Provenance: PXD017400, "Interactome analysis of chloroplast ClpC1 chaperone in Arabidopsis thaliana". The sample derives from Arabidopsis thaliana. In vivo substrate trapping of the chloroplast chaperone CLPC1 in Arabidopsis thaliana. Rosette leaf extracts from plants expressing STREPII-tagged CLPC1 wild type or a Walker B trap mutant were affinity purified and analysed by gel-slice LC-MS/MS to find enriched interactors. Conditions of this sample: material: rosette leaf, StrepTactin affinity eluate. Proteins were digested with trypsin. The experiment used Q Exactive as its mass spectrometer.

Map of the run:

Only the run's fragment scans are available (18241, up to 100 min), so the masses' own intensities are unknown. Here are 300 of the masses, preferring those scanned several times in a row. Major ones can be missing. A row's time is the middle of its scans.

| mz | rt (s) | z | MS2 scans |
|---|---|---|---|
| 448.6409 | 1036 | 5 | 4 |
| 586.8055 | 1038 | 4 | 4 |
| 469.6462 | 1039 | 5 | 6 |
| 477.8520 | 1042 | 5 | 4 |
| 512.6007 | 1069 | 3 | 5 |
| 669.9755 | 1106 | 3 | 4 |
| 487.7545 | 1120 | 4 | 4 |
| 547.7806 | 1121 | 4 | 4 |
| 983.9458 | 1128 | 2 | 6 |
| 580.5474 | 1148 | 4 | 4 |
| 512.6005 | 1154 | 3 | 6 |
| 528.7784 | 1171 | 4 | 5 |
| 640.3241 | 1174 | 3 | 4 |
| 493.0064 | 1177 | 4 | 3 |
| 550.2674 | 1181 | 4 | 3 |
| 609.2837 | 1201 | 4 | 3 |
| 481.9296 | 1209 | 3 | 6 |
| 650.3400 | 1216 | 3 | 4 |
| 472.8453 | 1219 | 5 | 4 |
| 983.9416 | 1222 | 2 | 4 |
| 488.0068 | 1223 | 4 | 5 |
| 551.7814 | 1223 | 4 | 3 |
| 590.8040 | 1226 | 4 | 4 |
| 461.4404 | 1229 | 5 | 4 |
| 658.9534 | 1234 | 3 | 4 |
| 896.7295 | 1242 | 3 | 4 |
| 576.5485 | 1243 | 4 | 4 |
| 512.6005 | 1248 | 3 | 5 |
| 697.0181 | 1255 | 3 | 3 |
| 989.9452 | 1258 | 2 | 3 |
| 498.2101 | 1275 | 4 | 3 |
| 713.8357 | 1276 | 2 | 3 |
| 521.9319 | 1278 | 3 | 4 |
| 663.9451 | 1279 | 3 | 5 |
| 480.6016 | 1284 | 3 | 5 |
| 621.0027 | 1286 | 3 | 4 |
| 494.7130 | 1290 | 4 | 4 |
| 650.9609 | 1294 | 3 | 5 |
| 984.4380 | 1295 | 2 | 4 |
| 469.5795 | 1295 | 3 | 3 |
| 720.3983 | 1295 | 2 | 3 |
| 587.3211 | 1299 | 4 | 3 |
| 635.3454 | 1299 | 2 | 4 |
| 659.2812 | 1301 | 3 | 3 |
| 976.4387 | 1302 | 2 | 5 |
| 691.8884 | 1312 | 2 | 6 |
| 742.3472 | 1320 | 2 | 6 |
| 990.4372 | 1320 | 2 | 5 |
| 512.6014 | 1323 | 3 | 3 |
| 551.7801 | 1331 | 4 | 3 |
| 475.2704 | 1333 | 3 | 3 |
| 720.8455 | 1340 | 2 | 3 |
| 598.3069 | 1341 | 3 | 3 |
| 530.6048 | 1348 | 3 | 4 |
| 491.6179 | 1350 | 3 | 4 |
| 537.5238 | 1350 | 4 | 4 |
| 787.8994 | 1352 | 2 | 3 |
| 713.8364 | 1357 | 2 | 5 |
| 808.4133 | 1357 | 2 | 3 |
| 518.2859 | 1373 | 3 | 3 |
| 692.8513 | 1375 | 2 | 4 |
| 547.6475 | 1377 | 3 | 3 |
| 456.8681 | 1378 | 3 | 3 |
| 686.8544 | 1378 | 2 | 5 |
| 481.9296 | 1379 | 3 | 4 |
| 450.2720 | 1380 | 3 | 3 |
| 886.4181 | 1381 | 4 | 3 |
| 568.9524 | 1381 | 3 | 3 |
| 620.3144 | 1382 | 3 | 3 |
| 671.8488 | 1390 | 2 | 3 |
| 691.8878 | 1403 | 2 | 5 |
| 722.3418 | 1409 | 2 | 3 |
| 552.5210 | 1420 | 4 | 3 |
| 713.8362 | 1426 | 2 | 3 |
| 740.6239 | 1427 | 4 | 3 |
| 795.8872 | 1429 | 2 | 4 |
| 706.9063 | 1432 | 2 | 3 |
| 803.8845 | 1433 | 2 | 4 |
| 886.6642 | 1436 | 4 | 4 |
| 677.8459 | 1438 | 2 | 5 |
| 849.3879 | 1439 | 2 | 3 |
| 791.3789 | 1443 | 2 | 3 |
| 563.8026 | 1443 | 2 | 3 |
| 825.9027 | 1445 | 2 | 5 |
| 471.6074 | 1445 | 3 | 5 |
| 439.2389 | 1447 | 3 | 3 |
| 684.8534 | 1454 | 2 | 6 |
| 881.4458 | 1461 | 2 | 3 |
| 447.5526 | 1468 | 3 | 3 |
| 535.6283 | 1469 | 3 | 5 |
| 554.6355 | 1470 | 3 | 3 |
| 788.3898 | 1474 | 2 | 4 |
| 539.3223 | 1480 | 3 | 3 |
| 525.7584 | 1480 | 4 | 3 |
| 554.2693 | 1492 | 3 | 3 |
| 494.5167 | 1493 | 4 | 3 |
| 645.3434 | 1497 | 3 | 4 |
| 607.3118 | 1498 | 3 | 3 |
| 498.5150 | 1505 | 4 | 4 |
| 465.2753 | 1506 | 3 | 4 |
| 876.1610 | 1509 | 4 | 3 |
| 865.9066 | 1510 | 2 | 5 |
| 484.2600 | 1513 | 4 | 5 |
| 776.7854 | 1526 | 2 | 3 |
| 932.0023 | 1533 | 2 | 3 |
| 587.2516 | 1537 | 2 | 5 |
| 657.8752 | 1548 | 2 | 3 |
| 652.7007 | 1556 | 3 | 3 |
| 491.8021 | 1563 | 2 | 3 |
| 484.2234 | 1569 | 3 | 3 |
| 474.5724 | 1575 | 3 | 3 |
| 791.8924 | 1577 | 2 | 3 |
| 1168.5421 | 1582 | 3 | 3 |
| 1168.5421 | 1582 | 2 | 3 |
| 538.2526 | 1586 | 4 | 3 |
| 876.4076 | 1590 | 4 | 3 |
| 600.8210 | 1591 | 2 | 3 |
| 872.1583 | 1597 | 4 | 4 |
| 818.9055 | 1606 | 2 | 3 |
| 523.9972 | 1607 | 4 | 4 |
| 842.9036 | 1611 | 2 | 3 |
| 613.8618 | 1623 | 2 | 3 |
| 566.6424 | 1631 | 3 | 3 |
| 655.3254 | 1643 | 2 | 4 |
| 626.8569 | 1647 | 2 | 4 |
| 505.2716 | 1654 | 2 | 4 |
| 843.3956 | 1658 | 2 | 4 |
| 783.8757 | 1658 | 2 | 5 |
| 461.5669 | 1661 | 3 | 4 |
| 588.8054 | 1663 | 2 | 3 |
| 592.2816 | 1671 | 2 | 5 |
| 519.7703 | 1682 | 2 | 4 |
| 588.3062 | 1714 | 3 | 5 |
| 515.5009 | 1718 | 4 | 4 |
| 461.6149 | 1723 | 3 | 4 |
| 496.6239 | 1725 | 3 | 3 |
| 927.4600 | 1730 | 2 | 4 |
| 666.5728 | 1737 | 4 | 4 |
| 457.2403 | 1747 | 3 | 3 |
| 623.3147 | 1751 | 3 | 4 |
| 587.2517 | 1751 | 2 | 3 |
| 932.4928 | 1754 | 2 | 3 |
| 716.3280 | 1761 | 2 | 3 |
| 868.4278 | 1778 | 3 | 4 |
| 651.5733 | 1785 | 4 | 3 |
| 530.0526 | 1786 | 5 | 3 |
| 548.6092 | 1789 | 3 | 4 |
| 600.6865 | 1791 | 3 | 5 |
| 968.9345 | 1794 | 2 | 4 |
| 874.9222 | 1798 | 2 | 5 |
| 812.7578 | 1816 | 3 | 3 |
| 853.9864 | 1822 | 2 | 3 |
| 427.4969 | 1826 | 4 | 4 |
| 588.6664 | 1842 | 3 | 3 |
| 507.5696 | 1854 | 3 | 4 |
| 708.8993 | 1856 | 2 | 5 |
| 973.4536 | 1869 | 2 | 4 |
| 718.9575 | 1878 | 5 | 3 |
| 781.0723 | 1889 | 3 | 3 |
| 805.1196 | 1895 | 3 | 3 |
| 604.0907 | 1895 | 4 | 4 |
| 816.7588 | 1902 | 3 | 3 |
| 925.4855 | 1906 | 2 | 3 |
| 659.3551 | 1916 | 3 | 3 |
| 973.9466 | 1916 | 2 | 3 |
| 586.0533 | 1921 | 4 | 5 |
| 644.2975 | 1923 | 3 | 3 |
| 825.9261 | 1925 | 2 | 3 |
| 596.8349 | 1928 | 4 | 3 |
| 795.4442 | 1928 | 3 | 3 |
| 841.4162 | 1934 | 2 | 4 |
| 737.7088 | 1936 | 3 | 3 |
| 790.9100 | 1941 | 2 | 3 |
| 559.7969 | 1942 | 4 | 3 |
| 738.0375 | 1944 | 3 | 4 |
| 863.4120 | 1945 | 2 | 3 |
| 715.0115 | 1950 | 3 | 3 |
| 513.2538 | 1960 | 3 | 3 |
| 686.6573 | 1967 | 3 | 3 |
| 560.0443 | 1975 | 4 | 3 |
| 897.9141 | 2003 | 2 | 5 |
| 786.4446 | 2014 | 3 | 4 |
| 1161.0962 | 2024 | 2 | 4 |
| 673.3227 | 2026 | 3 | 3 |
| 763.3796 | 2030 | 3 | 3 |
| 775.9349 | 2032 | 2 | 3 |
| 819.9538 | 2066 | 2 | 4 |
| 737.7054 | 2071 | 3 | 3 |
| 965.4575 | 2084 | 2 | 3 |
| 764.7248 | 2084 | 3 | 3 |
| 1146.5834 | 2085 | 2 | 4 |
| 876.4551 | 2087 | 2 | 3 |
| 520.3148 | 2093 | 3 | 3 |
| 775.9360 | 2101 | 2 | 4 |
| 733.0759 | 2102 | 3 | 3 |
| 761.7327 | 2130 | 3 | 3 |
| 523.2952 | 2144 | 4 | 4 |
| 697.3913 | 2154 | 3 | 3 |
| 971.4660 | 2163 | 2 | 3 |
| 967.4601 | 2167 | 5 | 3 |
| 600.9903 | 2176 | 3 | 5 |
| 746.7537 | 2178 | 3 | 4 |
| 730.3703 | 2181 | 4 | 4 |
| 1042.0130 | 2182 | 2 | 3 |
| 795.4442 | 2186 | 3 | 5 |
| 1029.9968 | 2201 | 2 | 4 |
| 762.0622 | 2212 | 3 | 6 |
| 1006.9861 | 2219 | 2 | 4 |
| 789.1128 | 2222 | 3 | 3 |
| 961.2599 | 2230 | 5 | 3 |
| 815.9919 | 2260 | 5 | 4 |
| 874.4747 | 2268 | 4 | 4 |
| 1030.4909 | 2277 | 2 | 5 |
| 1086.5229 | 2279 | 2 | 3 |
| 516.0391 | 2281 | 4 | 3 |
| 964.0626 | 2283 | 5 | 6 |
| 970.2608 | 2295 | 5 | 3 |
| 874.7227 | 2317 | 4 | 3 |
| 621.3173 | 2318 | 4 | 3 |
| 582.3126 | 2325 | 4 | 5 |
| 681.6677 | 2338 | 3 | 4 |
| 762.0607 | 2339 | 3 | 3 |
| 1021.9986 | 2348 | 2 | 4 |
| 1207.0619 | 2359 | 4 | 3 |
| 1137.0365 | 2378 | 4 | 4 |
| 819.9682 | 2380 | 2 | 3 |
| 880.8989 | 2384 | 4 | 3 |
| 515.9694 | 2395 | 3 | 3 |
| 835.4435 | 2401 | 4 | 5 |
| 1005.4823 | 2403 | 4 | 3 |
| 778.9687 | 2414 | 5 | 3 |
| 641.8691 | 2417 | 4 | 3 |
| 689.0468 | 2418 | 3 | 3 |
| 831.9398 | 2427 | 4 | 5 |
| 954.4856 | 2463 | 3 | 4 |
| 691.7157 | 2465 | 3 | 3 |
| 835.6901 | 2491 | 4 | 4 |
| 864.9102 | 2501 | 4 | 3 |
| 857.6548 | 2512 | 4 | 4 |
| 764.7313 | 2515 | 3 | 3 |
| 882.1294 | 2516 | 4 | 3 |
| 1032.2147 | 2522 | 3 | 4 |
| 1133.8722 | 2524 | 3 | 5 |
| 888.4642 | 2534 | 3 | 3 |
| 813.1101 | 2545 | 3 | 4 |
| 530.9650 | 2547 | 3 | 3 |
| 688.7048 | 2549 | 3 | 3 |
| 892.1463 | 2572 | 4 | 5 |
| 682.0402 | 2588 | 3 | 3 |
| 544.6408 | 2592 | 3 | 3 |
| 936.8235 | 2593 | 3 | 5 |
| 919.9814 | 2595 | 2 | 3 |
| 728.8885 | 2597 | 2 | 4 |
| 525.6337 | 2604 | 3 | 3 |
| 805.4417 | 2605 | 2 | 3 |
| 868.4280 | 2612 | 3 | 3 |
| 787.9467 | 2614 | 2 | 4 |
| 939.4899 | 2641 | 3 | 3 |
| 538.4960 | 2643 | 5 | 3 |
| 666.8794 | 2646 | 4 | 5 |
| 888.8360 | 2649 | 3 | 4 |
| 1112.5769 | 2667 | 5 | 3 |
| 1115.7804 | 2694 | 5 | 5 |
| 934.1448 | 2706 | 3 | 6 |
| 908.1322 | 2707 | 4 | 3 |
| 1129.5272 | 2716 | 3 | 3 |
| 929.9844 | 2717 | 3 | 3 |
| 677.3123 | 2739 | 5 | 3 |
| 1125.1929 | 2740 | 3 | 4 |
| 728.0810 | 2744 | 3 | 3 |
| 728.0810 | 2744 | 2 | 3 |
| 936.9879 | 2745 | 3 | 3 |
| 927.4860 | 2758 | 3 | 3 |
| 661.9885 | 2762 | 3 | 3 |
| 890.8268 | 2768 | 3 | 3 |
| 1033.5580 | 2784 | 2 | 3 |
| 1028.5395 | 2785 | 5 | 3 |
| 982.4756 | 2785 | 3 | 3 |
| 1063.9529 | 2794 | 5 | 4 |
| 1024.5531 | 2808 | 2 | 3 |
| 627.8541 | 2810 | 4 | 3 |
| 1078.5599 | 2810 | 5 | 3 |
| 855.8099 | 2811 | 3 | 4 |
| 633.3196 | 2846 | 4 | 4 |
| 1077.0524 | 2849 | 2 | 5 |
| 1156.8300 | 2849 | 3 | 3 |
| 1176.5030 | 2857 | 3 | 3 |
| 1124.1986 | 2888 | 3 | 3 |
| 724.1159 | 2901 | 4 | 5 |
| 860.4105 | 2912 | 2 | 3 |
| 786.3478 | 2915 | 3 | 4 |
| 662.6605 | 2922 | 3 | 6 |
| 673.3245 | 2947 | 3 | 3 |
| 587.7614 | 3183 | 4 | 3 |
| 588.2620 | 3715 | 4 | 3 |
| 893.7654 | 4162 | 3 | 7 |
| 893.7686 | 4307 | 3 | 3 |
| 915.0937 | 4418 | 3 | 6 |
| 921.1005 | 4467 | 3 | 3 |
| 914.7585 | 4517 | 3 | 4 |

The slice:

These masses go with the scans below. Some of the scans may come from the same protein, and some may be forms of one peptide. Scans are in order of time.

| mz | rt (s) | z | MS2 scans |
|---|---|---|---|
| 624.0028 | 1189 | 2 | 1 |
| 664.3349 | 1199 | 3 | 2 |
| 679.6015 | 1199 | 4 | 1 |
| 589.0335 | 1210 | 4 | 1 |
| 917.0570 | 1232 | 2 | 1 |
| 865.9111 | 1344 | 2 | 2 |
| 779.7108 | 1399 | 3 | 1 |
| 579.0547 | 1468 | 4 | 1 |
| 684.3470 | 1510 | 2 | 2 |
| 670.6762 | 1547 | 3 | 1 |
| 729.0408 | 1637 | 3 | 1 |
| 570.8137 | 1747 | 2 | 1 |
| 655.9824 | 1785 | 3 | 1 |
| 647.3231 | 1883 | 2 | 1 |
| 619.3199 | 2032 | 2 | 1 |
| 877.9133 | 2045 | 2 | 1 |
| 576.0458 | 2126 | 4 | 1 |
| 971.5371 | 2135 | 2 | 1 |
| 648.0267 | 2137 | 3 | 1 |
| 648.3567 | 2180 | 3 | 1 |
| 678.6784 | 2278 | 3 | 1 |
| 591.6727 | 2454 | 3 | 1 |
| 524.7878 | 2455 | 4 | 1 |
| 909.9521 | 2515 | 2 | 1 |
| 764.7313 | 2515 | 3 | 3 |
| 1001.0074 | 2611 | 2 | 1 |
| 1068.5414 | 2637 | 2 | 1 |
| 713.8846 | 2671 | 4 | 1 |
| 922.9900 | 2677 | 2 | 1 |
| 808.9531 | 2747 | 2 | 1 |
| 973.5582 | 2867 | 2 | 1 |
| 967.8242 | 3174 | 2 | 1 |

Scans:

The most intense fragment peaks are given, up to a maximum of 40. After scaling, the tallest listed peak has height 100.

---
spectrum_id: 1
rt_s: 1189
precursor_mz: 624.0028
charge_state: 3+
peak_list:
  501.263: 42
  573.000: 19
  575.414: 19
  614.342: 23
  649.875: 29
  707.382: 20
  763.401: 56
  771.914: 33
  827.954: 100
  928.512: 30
Proposed sequence: NTIQDEKIGEKLPAADK (confidence 90%)
Fragment ions: 501.263 = y5 | 614.342 = y6 | 928.512 = y9 | 649.875 = y12++ | 707.382 = y13++ | 827.954 = y15++

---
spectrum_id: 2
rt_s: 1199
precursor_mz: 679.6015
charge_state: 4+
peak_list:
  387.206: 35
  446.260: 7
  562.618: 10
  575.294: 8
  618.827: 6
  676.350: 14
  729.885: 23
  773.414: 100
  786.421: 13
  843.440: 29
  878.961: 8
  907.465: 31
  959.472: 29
Proposed sequence: GSELKVDKKEDTQLNAGEPTEEGIK (confidence 90%)
Fragment ions: 446.260 = y4 | 575.294 = y5 | 676.350 = y6 | 773.414 = y7 | 387.206 = y7++ | 959.472 = y9 | 729.885 = b13++ | 786.421 = b14++ | 843.440 = b15++ | 562.618 = b15+++ | 878.961 = b16++ | 907.465 = b17++

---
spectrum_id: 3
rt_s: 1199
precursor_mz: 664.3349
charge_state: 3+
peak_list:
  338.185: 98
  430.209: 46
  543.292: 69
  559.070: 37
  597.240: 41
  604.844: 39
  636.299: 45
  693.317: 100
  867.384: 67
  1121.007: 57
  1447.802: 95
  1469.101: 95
Proposed sequence: RTGDLPVQKEGEEVDYR (confidence 90%)
Fragment ions: 338.185 = y2 | 867.384 = y7 | 430.209 = b4 | 543.292 = b5

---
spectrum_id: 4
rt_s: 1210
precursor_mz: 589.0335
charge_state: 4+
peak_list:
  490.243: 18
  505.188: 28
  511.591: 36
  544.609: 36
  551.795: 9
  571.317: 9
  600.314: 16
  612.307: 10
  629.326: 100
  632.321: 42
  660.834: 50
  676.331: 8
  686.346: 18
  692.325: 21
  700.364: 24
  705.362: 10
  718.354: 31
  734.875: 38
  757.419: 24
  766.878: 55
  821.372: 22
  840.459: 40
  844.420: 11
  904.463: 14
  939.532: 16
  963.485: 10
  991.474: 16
Proposed sequence: TSKPYDEPDGPYVM[Oxidation]KPVEER (confidence 90%)
Fragment ions: 629.326 = y5 | 757.419 = y6 | 904.463 = y7 | 632.321 = y10++ | 660.834 = y11++ | 718.354 = y12++ | 766.878 = y13++ | 511.591 = y13+++ | 692.325 = b6 | 821.372 = b7 | 612.307 = y5-NH3 | 840.459 = y7-CH4SO | 939.532 = y8-CH4SO | 686.346 = y12-CH4SO++ | 734.875 = y13-CH4SO++

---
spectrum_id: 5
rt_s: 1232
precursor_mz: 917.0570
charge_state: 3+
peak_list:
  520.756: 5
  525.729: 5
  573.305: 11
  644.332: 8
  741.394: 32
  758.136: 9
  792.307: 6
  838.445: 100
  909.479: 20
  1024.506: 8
Proposed sequence: M[Oxidation]YQGAGGEAGGPGASGMDDDAPPASGGAGPK (confidence 30%); or MYQGAGGEAGGPGASGM[Oxidation]DDDAPPASGGAGPK (confidence 25%); or anything else (confidence 45%)
The fragments leave the site open.
Fragment ions, assuming the first: 573.305 = y7 | 644.332 = y8 | 741.394 = y9 | 838.445 = y10 | 909.479 = y11 | 1024.506 = y12 | 792.307 = b8-H2O

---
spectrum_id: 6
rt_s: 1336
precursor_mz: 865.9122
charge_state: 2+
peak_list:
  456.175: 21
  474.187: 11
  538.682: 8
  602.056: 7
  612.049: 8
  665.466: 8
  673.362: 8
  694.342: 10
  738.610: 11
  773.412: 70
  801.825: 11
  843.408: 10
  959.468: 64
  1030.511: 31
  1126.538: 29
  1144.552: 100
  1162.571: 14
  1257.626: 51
Proposed sequence: EDTQLNAGEPTEEGIK (confidence 90%)
Fragment ions: 773.412 = y7 | 959.468 = y9 | 1030.511 = y10 | 1144.552 = y11 | 1257.626 = y12 | 474.187 = b4 | 1126.538 = y11-H2O | 456.175 = b4-H2O

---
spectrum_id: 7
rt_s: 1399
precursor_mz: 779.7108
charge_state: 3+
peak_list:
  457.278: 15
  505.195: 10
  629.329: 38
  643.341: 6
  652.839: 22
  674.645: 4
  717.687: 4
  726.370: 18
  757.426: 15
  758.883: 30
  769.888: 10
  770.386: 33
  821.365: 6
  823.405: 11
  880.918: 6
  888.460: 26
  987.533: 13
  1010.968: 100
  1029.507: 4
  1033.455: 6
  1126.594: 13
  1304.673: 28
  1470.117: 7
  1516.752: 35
Relative to scan 4, the neutral mass is about 15.99 Da lighter. The peaks in common include that scan's b7, y5 and y6. Moved by the same mass, divided by the ion's charge: that scan's y7 to 888.460, y11++ to 652.839, y13++ to 758.883.
Proposed sequence: TSKPYDEPDGPYVMKPVEER (confidence 90%)
Fragment ions: 629.329 = y5 | 757.426 = y6 | 888.460 = y7 | 987.533 = y8 | 1304.673 = y11 | 652.839 = y11++ | 1516.752 = y13 | 758.883 = y13++ | 823.405 = y14++ | 880.918 = y15++ | 1010.968 = y17++ | 821.365 = b7 | 1033.455 = b9 | 505.195 = internal-PYDE

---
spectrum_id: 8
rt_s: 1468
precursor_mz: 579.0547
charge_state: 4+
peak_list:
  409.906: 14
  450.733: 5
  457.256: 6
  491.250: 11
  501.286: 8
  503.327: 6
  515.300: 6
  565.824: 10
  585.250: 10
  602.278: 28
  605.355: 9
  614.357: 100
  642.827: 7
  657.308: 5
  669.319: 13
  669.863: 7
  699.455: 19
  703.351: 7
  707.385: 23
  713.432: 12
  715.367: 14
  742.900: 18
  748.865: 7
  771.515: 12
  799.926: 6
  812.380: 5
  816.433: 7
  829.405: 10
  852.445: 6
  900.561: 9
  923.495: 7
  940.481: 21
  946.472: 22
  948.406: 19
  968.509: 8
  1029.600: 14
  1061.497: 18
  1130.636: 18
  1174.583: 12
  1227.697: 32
Proposed sequence: KEDTQLNAGEPTEEGIKNVIK (confidence 90%)
Fragment ions: 771.515 = y7 | 900.561 = y8 | 1029.600 = y9 | 515.300 = y9++ | 1130.636 = y10 | 565.824 = y10++ | 1227.697 = y11 | 614.357 = y11++ | 409.906 = y11+++ | 707.385 = y13++ | 742.900 = y14++ | 799.926 = y15++ | 602.278 = b5 | 715.367 = b6 | 829.405 = b7 | 450.733 = b8++ | 605.355 = y11-H2O++ | 669.863 = y12-H2O++ | 585.250 = b5-NH3 | 812.380 = b7-NH3

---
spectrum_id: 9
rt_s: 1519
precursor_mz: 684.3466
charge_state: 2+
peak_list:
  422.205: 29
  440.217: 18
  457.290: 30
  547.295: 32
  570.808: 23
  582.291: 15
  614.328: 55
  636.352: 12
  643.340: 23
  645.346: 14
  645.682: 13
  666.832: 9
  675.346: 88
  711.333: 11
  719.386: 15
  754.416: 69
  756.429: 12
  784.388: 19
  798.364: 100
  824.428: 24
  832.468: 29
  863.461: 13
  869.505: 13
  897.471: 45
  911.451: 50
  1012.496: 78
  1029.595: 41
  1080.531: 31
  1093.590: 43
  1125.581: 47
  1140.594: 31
Proposed sequence: QNLTISENSFSK (confidence 99%)
Fragment ions: 582.291 = y5 | 711.333 = y6 | 798.364 = y7 | 911.451 = y8 | 1012.496 = y9 | 1125.581 = y10 | 440.217 = b4-NH3 | 675.346 = p-H2O++

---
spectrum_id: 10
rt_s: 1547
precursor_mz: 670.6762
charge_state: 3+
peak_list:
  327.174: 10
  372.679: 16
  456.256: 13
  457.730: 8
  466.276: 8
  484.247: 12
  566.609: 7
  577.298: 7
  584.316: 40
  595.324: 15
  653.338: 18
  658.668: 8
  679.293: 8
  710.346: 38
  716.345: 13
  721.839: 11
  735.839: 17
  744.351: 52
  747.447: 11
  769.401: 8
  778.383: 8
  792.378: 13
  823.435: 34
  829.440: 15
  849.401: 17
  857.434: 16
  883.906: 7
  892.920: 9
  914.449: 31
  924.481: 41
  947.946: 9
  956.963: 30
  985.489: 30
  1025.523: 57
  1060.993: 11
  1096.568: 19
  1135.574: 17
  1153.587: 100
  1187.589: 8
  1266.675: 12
Proposed sequence: TLHMGIIQMAGGFPYM[Oxidation]VK (confidence 60%); or anything else (confidence 40%)
Fragment ions: 857.434 = y7 | 914.449 = y8 | 457.730 = y8++ | 985.489 = y9 | 653.338 = b6 | 327.174 = b6++ | 1025.523 = b9 | 1096.568 = b10 | 1153.587 = b11 | 577.298 = b11++ | 1135.574 = b11-H2O

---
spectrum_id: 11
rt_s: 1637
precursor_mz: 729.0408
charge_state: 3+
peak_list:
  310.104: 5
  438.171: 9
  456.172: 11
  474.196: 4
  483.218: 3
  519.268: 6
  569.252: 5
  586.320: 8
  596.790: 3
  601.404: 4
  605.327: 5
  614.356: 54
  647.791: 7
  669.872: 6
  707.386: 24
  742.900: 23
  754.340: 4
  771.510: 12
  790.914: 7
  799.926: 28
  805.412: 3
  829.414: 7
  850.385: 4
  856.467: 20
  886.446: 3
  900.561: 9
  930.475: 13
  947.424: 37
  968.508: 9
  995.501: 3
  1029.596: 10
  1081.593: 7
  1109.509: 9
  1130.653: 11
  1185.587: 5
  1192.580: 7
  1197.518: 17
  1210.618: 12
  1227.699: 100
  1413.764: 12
Relative to scan 8, the neutral mass is about 128.09 Da lighter. Shared peaks include scan 8's y8, y9, y10, y11, y11++, y13++, y14++ and y15++.
Proposed sequence: EDTQLNAGEPTEEGIKNVIK (confidence 99%)
Fragment ions: 601.404 = y5 | 771.510 = y7 | 900.561 = y8 | 1029.596 = y9 | 1130.653 = y10 | 1227.699 = y11 | 614.356 = y11++ | 1413.764 = y13 | 707.386 = y13++ | 742.900 = y14++ | 799.926 = y15++ | 856.467 = y16++ | 669.872 = y12-H2O++ | 790.914 = y15-H2O++ | 456.172 = b4-H2O | 569.252 = b5-H2O | 754.340 = b7-H2O

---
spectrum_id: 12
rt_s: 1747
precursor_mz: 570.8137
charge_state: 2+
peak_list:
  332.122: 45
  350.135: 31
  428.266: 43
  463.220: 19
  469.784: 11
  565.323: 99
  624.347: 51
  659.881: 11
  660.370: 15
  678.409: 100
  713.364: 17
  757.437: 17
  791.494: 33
Proposed sequence: DSFILHVPGR (confidence 99%)
Fragment ions: 428.266 = y4 | 565.323 = y5 | 678.409 = y6 | 791.494 = y7 | 469.784 = y8++ | 350.135 = b3 | 463.220 = b4 | 713.364 = b6 | 332.122 = b3-H2O

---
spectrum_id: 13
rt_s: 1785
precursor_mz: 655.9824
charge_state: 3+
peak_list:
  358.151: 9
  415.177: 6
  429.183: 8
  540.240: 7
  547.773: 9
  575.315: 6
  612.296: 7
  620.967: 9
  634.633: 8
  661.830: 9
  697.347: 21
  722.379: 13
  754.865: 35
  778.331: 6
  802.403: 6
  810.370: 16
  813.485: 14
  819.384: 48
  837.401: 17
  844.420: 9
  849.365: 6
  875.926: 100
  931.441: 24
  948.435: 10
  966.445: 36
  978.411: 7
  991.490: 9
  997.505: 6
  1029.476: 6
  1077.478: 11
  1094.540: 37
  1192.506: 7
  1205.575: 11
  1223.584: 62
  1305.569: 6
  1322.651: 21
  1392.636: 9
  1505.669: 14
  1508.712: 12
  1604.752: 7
Proposed sequence: SQLEDAVEKEDFEEAVK (confidence 99%)
Fragment ions: 722.379 = y6 | 837.401 = y7 | 966.445 = y8 | 1094.540 = y9 | 547.773 = y9++ | 1223.584 = y10 | 612.296 = y10++ | 1322.651 = y11 | 661.830 = y11++ | 697.347 = y12++ | 1508.712 = y13 | 754.865 = y13++ | 819.384 = y14++ | 875.926 = y15++ | 948.435 = y8-H2O | 1205.575 = y10-H2O | 931.441 = y16-NH3++

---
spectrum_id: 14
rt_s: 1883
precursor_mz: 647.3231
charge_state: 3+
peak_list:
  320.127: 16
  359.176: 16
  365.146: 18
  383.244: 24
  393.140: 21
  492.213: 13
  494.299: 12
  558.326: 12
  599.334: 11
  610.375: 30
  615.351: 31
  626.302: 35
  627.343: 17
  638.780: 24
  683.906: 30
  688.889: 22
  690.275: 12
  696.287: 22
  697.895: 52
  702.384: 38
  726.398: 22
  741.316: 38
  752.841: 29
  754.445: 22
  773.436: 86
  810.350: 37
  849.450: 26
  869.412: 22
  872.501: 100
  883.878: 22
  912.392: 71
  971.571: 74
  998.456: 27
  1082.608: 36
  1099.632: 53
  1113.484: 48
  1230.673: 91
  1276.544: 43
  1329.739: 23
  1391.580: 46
Proposed sequence: DTDGGYVMQVVYVQHVK via the M+2 peak (confidence 99%)
Fragment ions: 383.244 = y3 | 610.375 = y5 | 773.436 = y6 | 872.501 = y7 | 971.571 = y8 | 1099.632 = y9 | 1230.673 = y10 | 1329.739 = y11 | 1082.608 = y9-NH3 | 690.275 = b7-H2O | 359.176 = internal-VMQ | 393.140 = internal-DGGY

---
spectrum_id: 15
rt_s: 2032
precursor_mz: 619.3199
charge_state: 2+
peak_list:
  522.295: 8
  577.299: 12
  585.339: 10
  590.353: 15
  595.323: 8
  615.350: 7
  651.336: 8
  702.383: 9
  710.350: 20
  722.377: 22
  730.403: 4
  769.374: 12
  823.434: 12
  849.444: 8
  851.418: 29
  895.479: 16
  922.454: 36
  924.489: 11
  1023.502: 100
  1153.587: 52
Proposed sequence: TLTAEAES[Formyl]FLK (confidence 85%); or anything else (confidence 15%)
Fragment ions: 522.295 = y4 | 651.336 = y5 | 722.377 = y6 | 851.418 = y7 | 922.454 = y8 | 1023.502 = y9

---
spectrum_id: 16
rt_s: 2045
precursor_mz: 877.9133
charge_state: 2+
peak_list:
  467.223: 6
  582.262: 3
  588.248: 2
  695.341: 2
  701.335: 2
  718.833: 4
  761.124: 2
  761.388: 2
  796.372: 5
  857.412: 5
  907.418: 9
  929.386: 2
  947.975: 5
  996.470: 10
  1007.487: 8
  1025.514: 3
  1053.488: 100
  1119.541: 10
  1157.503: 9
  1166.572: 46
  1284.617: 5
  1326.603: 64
Proposed sequence: no peptide assigned

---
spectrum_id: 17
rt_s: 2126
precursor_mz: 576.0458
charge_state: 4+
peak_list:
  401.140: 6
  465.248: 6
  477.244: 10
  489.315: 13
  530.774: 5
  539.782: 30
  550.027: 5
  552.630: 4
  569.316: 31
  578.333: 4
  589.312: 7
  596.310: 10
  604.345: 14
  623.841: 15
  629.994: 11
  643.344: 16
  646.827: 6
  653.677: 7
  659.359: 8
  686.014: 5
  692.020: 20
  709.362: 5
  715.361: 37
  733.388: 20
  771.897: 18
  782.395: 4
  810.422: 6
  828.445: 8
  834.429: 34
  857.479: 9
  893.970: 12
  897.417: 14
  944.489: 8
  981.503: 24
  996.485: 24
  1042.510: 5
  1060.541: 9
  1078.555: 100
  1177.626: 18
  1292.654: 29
Proposed sequence: NIDATMILHDVPFTEDKVSR (confidence 99%)
Fragment ions: 489.315 = y4 | 604.345 = y5 | 733.388 = y6 | 834.429 = y7 | 981.503 = y8 | 1078.555 = y9 | 539.782 = y9++ | 1177.626 = y10 | 589.312 = y10++ | 1292.654 = y11 | 646.827 = y11++ | 715.361 = y12++ | 477.244 = y12+++ | 771.897 = y13++ | 828.445 = y14++ | 552.630 = y14+++ | 893.970 = y15++ | 596.310 = y15+++ | 944.489 = y16++ | 629.994 = y16+++ | 653.677 = y17+++ | 692.020 = y18+++ | 1060.541 = y9-H2O | 530.774 = y9-H2O++ | 465.248 = internal-LHDV

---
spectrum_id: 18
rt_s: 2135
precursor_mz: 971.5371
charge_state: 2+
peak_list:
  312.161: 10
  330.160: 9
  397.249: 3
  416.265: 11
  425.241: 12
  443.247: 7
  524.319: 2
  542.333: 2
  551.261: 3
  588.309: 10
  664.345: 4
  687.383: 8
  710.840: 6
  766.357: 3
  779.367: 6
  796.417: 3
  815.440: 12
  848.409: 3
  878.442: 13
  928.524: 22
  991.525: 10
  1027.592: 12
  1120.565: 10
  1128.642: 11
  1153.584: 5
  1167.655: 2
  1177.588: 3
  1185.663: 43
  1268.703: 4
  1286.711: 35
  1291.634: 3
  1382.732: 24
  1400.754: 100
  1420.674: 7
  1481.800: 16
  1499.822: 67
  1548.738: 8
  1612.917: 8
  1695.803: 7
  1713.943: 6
Proposed sequence: EVTIVNTGTVLQVGDGIAR (confidence 99%)
Fragment ions: 416.265 = y4 | 588.309 = y6 | 687.383 = y7 | 815.440 = y8 | 928.524 = y9 | 1027.592 = y10 | 1128.642 = y11 | 1185.663 = y12 | 1286.711 = y13 | 1400.754 = y14 | 1499.822 = y15 | 1612.917 = y16 | 1713.943 = y17 | 443.247 = b4 | 1167.655 = y12-H2O | 1268.703 = y13-H2O | 1382.732 = y14-H2O | 1481.800 = y15-H2O | 425.241 = b4-H2O | 796.417 = b8-H2O

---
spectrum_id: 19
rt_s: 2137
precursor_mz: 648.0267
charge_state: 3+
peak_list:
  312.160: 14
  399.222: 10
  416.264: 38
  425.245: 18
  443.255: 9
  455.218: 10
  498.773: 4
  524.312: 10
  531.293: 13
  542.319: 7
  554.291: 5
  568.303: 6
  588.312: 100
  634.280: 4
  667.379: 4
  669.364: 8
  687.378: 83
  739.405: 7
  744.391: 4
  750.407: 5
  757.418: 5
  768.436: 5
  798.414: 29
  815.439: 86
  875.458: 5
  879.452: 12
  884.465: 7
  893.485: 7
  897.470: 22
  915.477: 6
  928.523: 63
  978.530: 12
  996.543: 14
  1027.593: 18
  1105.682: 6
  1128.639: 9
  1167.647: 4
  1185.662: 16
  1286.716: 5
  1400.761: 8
Same neutral mass as scan 18, at another charge and at about the same time. Shared peaks include scan 18's y7, y8, y9, y10, y11, y12, y13 and y14.
Proposed sequence: EVTIVNTGTVLQVGDGIAR (confidence 99%)
Fragment ions: 416.264 = y4 | 531.293 = y5 | 588.312 = y6 | 687.378 = y7 | 815.439 = y8 | 928.523 = y9 | 1027.593 = y10 | 1128.639 = y11 | 1185.662 = y12 | 1286.716 = y13 | 1400.761 = y14 | 750.407 = y15++ | 443.255 = b4 | 542.319 = b5 | 757.418 = b7 | 915.477 = b9 | 669.364 = y7-H2O | 798.414 = y8-NH3 | 399.222 = y8-H2O++ | 1167.647 = y12-H2O | 312.160 = b3-H2O | 425.245 = b4-H2O | 524.312 = b5-H2O | 739.405 = b7-H2O | 897.470 = b9-H2O | 996.543 = b10-H2O

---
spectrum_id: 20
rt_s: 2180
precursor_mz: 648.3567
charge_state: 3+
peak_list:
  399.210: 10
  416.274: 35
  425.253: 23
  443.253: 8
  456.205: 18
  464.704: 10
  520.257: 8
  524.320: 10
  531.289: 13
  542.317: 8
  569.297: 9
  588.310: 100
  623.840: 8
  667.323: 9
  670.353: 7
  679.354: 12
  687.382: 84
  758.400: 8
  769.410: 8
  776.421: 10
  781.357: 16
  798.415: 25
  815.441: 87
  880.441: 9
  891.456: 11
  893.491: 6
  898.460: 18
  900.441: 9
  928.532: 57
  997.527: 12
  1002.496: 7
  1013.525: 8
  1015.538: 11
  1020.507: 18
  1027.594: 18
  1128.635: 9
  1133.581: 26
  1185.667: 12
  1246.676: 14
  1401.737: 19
Relative to scan 18, this peptide measures about 0.99 Da heavier. Recurring here: scan 18's b4, y6, y7, y8, y9, y10 and y12. Shifted by that mass: scan 18's y14 to 1401.737.
Proposed sequence: EVTIVN[Deamidated]TGTVLQVGDGIAR (confidence 95%)
Fragment ions: 531.289 = y5 | 588.310 = y6 | 687.382 = y7 | 815.441 = y8 | 928.532 = y9 | 1027.594 = y10 | 1185.667 = y12 | 1401.737 = y14 | 443.253 = b4 | 542.317 = b5 | 758.400 = b7 | 1015.538 = b10 | 1128.635 = b11 | 670.353 = y7-NH3 | 798.415 = y8-NH3 | 524.320 = b5-H2O | 898.460 = b9-H2O | 997.527 = b10-H2O

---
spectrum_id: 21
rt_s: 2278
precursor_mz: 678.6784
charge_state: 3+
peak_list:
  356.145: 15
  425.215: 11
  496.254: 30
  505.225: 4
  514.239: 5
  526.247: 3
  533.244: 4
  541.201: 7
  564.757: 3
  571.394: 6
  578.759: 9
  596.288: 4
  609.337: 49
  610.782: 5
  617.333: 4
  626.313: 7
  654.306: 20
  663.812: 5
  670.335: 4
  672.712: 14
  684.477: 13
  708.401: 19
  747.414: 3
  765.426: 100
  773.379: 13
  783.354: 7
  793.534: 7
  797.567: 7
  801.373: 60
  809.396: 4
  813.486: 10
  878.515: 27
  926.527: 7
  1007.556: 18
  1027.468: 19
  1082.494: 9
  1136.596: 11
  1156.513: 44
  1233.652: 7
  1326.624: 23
Proposed sequence: MTNHGLFPEELGVLASYR (confidence 99%)
Fragment ions: 425.215 = y3 | 496.254 = y4 | 609.337 = y5 | 708.401 = y6 | 765.426 = y7 | 878.515 = y8 | 1007.556 = y9 | 1136.596 = y10 | 1233.652 = y11 | 617.333 = y11++ | 747.414 = y13++ | 654.306 = b6 | 801.373 = b7 | 1027.468 = b9 | 514.239 = b9++ | 1156.513 = b10 | 578.759 = b10++ | 1326.624 = b12 | 663.812 = b12++ | 783.354 = b7-H2O | 626.313 = a6 | 773.379 = a7 | 356.145 = internal-PEE

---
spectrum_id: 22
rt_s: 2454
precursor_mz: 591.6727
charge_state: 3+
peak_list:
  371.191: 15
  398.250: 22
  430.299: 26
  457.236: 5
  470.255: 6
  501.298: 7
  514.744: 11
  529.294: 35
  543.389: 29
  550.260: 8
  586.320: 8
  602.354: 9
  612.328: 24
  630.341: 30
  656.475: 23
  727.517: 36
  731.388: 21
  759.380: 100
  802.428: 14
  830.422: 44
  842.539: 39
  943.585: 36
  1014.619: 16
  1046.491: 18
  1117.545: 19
Proposed sequence: RGIAMTEATDALIGLIK (confidence 99%)
Fragment ions: 430.299 = y4 | 543.389 = y5 | 656.475 = y6 | 727.517 = y7 | 842.539 = y8 | 943.585 = y9 | 1014.619 = y10 | 398.250 = b4 | 529.294 = b5 | 630.341 = b6 | 759.380 = b7 | 830.422 = b8 | 1046.491 = b10 | 1117.545 = b11 | 612.328 = b6-H2O | 371.191 = b7-H2O++ | 457.236 = b9-H2O++ | 514.744 = b10-H2O++ | 550.260 = b11-H2O++ | 501.298 = a5 | 731.388 = a7 | 802.428 = a8

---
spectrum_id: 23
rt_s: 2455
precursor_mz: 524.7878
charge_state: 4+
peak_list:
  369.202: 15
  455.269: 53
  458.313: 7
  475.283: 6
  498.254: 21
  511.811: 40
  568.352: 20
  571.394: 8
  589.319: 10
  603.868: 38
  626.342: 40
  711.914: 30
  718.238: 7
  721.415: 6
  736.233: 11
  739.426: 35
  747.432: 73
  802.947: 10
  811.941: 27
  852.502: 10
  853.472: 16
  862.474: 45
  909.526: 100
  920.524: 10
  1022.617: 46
Proposed sequence: GIAMTEATDALIGLIKEHGR (confidence 99%)
Fragment ions: 369.202 = y3 | 626.342 = y5 | 739.426 = y6 | 852.502 = y7 | 909.526 = y8 | 455.269 = y8++ | 1022.617 = y9 | 511.811 = y9++ | 568.352 = y10++ | 603.868 = y11++ | 711.914 = y13++ | 747.432 = y14++ | 811.941 = y15++ | 862.474 = y16++ | 721.415 = y6-H2O | 802.947 = y15-H2O++ | 853.472 = y16-H2O++

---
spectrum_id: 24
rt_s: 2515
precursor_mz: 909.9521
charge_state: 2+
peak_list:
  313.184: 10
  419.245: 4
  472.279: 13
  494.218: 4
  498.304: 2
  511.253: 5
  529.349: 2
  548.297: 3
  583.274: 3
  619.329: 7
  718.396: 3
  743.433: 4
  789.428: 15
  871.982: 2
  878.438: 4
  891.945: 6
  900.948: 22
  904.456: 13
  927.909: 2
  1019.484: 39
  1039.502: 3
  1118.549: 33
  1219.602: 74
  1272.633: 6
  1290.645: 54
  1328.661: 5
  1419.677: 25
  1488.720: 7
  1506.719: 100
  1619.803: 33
Proposed sequence: QAISEATVDDAVAEIMR (confidence 99%)
Fragment ions: 419.245 = y3 | 619.329 = y5 | 718.396 = y6 | 789.428 = y7 | 904.456 = y8 | 1019.484 = y9 | 1118.549 = y10 | 1219.602 = y11 | 1290.645 = y12 | 1419.677 = y13 | 1506.719 = y14 | 1619.803 = y15 | 313.184 = b3 | 1272.633 = y12-H2O | 1488.720 = y14-H2O | 511.253 = b5-H2O | 583.274 = b6-NH3 | 900.948 = p-H2O++

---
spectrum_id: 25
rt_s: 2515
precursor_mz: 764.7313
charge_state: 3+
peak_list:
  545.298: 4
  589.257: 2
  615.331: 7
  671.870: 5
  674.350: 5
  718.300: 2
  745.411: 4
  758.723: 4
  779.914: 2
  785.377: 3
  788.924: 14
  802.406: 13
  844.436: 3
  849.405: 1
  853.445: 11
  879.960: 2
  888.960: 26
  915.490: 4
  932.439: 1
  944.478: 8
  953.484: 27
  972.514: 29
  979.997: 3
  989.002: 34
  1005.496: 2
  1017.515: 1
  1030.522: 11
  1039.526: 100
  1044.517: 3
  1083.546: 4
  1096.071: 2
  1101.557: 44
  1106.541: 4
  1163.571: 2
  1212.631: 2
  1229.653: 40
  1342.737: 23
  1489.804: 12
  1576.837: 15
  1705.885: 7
Proposed sequence: TLTAEAESFLKEGIQEQLER (confidence 99%)
Fragment ions: 674.350 = y5 | 802.406 = y6 | 915.490 = y7 | 972.514 = y8 | 1101.557 = y9 | 1229.653 = y10 | 615.331 = y10++ | 1342.737 = y11 | 671.870 = y11++ | 1489.804 = y12 | 745.411 = y12++ | 1576.837 = y13 | 788.924 = y13++ | 1705.885 = y14 | 853.445 = y14++ | 888.960 = y15++ | 953.484 = y16++ | 989.002 = y17++ | 1039.526 = y18++ | 1096.071 = y19++ | 1083.546 = y9-H2O | 1212.631 = y10-NH3 | 779.914 = y13-H2O++ | 844.436 = y14-H2O++ | 879.960 = y15-H2O++ | 944.478 = y16-H2O++ | 979.997 = y17-H2O++ | 1030.522 = y18-H2O++ | 785.377 = b8-H2O | 932.439 = b9-H2O | 758.723 = p-H2O+++

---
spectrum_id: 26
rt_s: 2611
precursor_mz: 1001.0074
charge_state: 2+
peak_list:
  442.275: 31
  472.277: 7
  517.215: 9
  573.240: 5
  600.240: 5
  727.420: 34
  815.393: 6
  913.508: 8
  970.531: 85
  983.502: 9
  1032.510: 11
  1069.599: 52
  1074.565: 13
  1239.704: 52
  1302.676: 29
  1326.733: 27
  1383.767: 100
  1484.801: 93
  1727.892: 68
Proposed sequence: LC[Carbamidomethyl]NETGSGLVGWWVGLPR (confidence 99%)
Fragment ions: 442.275 = y4 | 727.420 = y6 | 913.508 = y7 | 970.531 = y8 | 1069.599 = y9 | 1239.704 = y11 | 1326.733 = y12 | 1383.767 = y13 | 1484.801 = y14 | 1727.892 = y16 | 517.215 = b4 | 600.240 = b5-H2O

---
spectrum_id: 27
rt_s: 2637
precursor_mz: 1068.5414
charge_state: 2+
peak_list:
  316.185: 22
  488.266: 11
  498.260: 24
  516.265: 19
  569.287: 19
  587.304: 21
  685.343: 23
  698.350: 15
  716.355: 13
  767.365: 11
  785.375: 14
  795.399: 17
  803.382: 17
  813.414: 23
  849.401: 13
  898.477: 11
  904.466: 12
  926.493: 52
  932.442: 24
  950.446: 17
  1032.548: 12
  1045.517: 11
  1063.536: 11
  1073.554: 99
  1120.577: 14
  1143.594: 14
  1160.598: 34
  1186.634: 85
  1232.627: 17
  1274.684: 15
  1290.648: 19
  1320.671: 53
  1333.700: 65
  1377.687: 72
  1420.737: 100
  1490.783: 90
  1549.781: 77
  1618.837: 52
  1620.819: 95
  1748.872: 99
Compared with scan 25, the neutral mass is about 156.10 Da lighter. Moved by the same mass: scan 25's y10 to 1073.554 (y9 here), y11 to 1186.634 (y10 here), y12 to 1333.700 (y11 here), y13 to 1420.737 (y12 here), y14 to 1549.781 (y13 here).
Proposed sequence: TLTAEAESFLKEGIQEQLE (confidence 99%)
Fragment ions: 1073.554 = y9 | 1186.634 = y10 | 1333.700 = y11 | 1420.737 = y12 | 1549.781 = y13 | 1620.819 = y14 | 316.185 = b3 | 516.265 = b5 | 587.304 = b6 | 716.355 = b7 | 803.382 = b8 | 950.446 = b9 | 1063.536 = b10 | 1320.671 = b12 | 1377.687 = b13 | 1490.783 = b14 | 1618.837 = b15 | 498.260 = b5-H2O | 569.287 = b6-H2O | 785.375 = b8-H2O | 932.442 = b9-H2O | 1045.517 = b10-H2O

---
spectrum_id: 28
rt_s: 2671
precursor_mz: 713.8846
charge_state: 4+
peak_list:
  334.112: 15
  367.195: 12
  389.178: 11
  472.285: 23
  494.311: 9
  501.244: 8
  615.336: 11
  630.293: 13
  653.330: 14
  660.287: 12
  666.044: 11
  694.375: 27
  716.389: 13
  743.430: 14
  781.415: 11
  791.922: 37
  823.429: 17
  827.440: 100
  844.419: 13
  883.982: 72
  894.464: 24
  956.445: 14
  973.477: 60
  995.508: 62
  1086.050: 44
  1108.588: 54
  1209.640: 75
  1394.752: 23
Proposed sequence: TNKPQFQEIIASTK[Carbamidomethyl]TLTAEAESFLK (confidence 85%); or anything else (confidence 15%)
Fragment ions: 694.375 = y6 | 823.429 = y7 | 894.464 = y8 | 995.508 = y9 | 1108.588 = y10 | 1209.640 = y11 | 1394.752 = y12 | 791.922 = y14++ | 827.440 = y15++ | 883.982 = y16++ | 973.477 = b8 | 956.445 = b8-NH3 | 501.244 = internal-PQFQ | 630.293 = internal-PQFQE

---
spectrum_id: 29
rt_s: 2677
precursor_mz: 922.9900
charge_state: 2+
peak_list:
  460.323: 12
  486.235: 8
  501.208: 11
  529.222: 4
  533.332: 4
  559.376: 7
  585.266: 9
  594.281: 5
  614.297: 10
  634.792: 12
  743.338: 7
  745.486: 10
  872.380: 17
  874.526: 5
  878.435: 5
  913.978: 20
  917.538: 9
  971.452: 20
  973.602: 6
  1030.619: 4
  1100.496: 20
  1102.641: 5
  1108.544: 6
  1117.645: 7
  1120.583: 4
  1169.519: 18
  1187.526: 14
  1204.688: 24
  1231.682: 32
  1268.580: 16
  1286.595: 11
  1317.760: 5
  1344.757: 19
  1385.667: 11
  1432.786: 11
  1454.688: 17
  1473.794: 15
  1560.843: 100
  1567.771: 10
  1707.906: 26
Proposed sequence: HFSEIEEVESVVSLLK (confidence 99%)
Fragment ions: 745.486 = y7 | 874.526 = y8 | 973.602 = y9 | 1102.641 = y10 | 1231.682 = y11 | 1344.757 = y12 | 1473.794 = y13 | 1560.843 = y14 | 1707.906 = y15 | 501.208 = b4 | 614.297 = b5 | 743.338 = b6 | 872.380 = b7 | 971.452 = b8 | 486.235 = b8++ | 1100.496 = b9 | 1187.526 = b10 | 1286.595 = b11 | 1385.667 = b12 | 1169.519 = b10-H2O | 585.266 = b10-H2O++ | 1268.580 = b11-H2O | 634.792 = b11-H2O++ | 1454.688 = b13-H2O | 1567.771 = b14-H2O | 913.978 = p-H2O++

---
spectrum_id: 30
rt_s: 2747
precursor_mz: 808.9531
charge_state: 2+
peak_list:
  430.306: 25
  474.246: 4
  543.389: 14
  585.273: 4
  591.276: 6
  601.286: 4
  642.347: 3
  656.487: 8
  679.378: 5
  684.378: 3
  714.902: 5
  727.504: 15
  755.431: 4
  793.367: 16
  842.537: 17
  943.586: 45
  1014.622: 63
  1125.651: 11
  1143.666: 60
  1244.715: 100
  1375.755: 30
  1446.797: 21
Relative to scan 22, the neutral mass is about 156.10 Da lighter. Shared peaks include that scan's y4, y5, y7, y8, y9 and y10.
Proposed sequence: GIAMTEATDALIGLIK (confidence 99%)
Fragment ions: 430.306 = y4 | 543.389 = y5 | 727.504 = y7 | 842.537 = y8 | 943.586 = y9 | 1014.622 = y10 | 1143.666 = y11 | 1244.715 = y12 | 1375.755 = y13 | 1446.797 = y14 | 1125.651 = y11-H2O | 679.378 = y13-H2O++ | 714.902 = y14-H2O++ | 585.273 = b6-H2O

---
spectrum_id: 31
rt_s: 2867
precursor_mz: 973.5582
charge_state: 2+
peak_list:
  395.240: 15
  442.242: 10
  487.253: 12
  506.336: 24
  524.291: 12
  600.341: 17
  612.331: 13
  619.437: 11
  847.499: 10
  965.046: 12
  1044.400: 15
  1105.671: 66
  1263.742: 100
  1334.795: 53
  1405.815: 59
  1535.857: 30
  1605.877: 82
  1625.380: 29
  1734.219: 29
Proposed sequence: QLVAEAAGTPLFEIFVIK (confidence 90%)
Fragment ions: 506.336 = y4 | 1105.671 = y9 | 1263.742 = y11 | 1405.815 = y13 | 965.046 = p-NH3++ | 600.341 = internal-PLFEI

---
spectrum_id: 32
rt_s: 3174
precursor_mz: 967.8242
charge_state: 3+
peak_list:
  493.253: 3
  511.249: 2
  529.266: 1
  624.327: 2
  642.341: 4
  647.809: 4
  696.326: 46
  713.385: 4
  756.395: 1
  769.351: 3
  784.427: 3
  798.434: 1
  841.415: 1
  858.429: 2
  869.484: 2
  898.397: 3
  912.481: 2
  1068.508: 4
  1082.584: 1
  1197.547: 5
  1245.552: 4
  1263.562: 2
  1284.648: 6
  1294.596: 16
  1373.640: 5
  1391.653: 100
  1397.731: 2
Proposed sequence: EQVTALAAQGLSDLLPPEVAEAFW[Dioxidation]GEK (confidence 85%); or anything else (confidence 15%)
Fragment ions: 769.351 = y6 | 898.397 = y7 | 1068.508 = y9 | 1197.547 = y10 | 1294.596 = y11 | 647.809 = y11++ | 1391.653 = y12 | 696.326 = y12++ | 529.266 = b5 | 642.341 = b6 | 713.385 = b7 | 784.427 = b8 | 912.481 = b9 | 1082.584 = b11 | 1284.648 = b13 | 1397.731 = b14 | 1373.640 = y12-H2O | 858.429 = y15-NH3++ | 511.249 = b5-H2O | 624.327 = b6-H2O

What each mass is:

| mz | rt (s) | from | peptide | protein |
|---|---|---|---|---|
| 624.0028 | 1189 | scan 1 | NTIQDEKIGEKLPAADK | HSP70-1 |
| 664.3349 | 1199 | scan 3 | RTGDLPVQKEGEEVDYR | ISPG |
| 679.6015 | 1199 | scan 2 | GSELKVDKKEDTQLNAGEPTEEGIK | EX2 |
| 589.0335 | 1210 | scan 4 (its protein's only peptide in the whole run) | TSKPYDEPDGPYVM[Oxidation]KPVEER | FLN2 (rests on one peptide) |
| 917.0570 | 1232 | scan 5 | M[Oxidation]YQGAGGEAGGPGASGMDDDAPPASGGAGPK (only a guess) | HSP70-1, if the peptide is right |
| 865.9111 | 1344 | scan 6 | EDTQLNAGEPTEEGIK | EX2 |
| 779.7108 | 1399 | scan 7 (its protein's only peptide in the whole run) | TSKPYDEPDGPYVMKPVEER | FLN2 (rests on one peptide) |
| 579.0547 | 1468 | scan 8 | KEDTQLNAGEPTEEGIKNVIK | EX2 |
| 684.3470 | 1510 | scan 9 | QNLTISENSFSK | EX2 |
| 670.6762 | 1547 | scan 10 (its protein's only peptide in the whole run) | TLHMGIIQMAGGFPYM[Oxidation]VK (uncertain) | Two-component response regulator ARR22-like protein (F4J3M3), if the peptide is right (rests on one peptide) |
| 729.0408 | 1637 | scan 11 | EDTQLNAGEPTEEGIKNVIK | EX2 |
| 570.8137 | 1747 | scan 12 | DSFILHVPGR | EX2 |
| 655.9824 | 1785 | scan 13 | SQLEDAVEKEDFEEAVK | EX2 |
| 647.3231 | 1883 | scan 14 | DTDGGYVMQVVYVQHVK via the M+2 peak | EX2 |
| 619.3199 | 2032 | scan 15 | TLTAEAES[Formyl]FLK | atpA |
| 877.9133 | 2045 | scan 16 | unlabelled | - |
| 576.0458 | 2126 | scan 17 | NIDATMILHDVPFTEDKVSR | ISPG |
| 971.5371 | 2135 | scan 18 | EVTIVNTGTVLQVGDGIAR | atpA |
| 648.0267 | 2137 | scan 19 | EVTIVNTGTVLQVGDGIAR | atpA |
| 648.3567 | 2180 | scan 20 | EVTIVN[Deamidated]TGTVLQVGDGIAR | atpA |
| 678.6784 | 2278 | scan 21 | MTNHGLFPEELGVLASYR | EX2 |
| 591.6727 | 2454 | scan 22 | RGIAMTEATDALIGLIK | ISPG |
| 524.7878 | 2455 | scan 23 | GIAMTEATDALIGLIKEHGR | ISPG |
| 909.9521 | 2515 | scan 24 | QAISEATVDDAVAEIMR | EX2 |
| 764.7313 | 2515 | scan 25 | TLTAEAESFLKEGIQEQLER | atpA |
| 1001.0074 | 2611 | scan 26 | LC[Carbamidomethyl]NETGSGLVGWWVGLPR | EX2 |
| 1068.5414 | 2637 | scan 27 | TLTAEAESFLKEGIQEQLE | atpA |
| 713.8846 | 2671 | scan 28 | TNKPQFQEIIASTK[Carbamidomethyl]TLTAEAESFLK | atpA |
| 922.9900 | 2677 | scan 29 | HFSEIEEVESVVSLLK | EX2 |
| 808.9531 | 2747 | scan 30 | GIAMTEATDALIGLIK | ISPG |
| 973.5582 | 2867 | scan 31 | QLVAEAAGTPLFEIFVIK | EX2 |
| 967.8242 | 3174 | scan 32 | EQVTALAAQGLSDLLPPEVAEAFW[Dioxidation]GEK | EX2 |

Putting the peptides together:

- Scans 2, 6, 8, 9, 11, 12, 13, 14, 21, 24, 26, 29, 31 and 32: 14 peptides of Protein EXECUTER 2, chloroplastic (EX2, Q94AT5). These scans cover residues 95-127, 130-146, 163-180, 208-254, 273-301, 410-419, 434-460 and 575-592 of its 651 residues.
- Scans 3, 17, 22, 23 and 30: 5 peptides of 4-hydroxy-3-methylbut-2-en-1-yl diphosphate synthase (ferredoxin), chloroplastic (ISPG, F4K0E8). These scans cover residues 389-405, 535-554 and 712-732 of its 741 residues.
- Scans 15, 18, 19, 20, 25, 27 and 28: 5 peptides of ATP synthase subunit alpha, chloroplastic (atpA, P56757). These scans cover residues 23-41 and 467-500 of its 507 residues.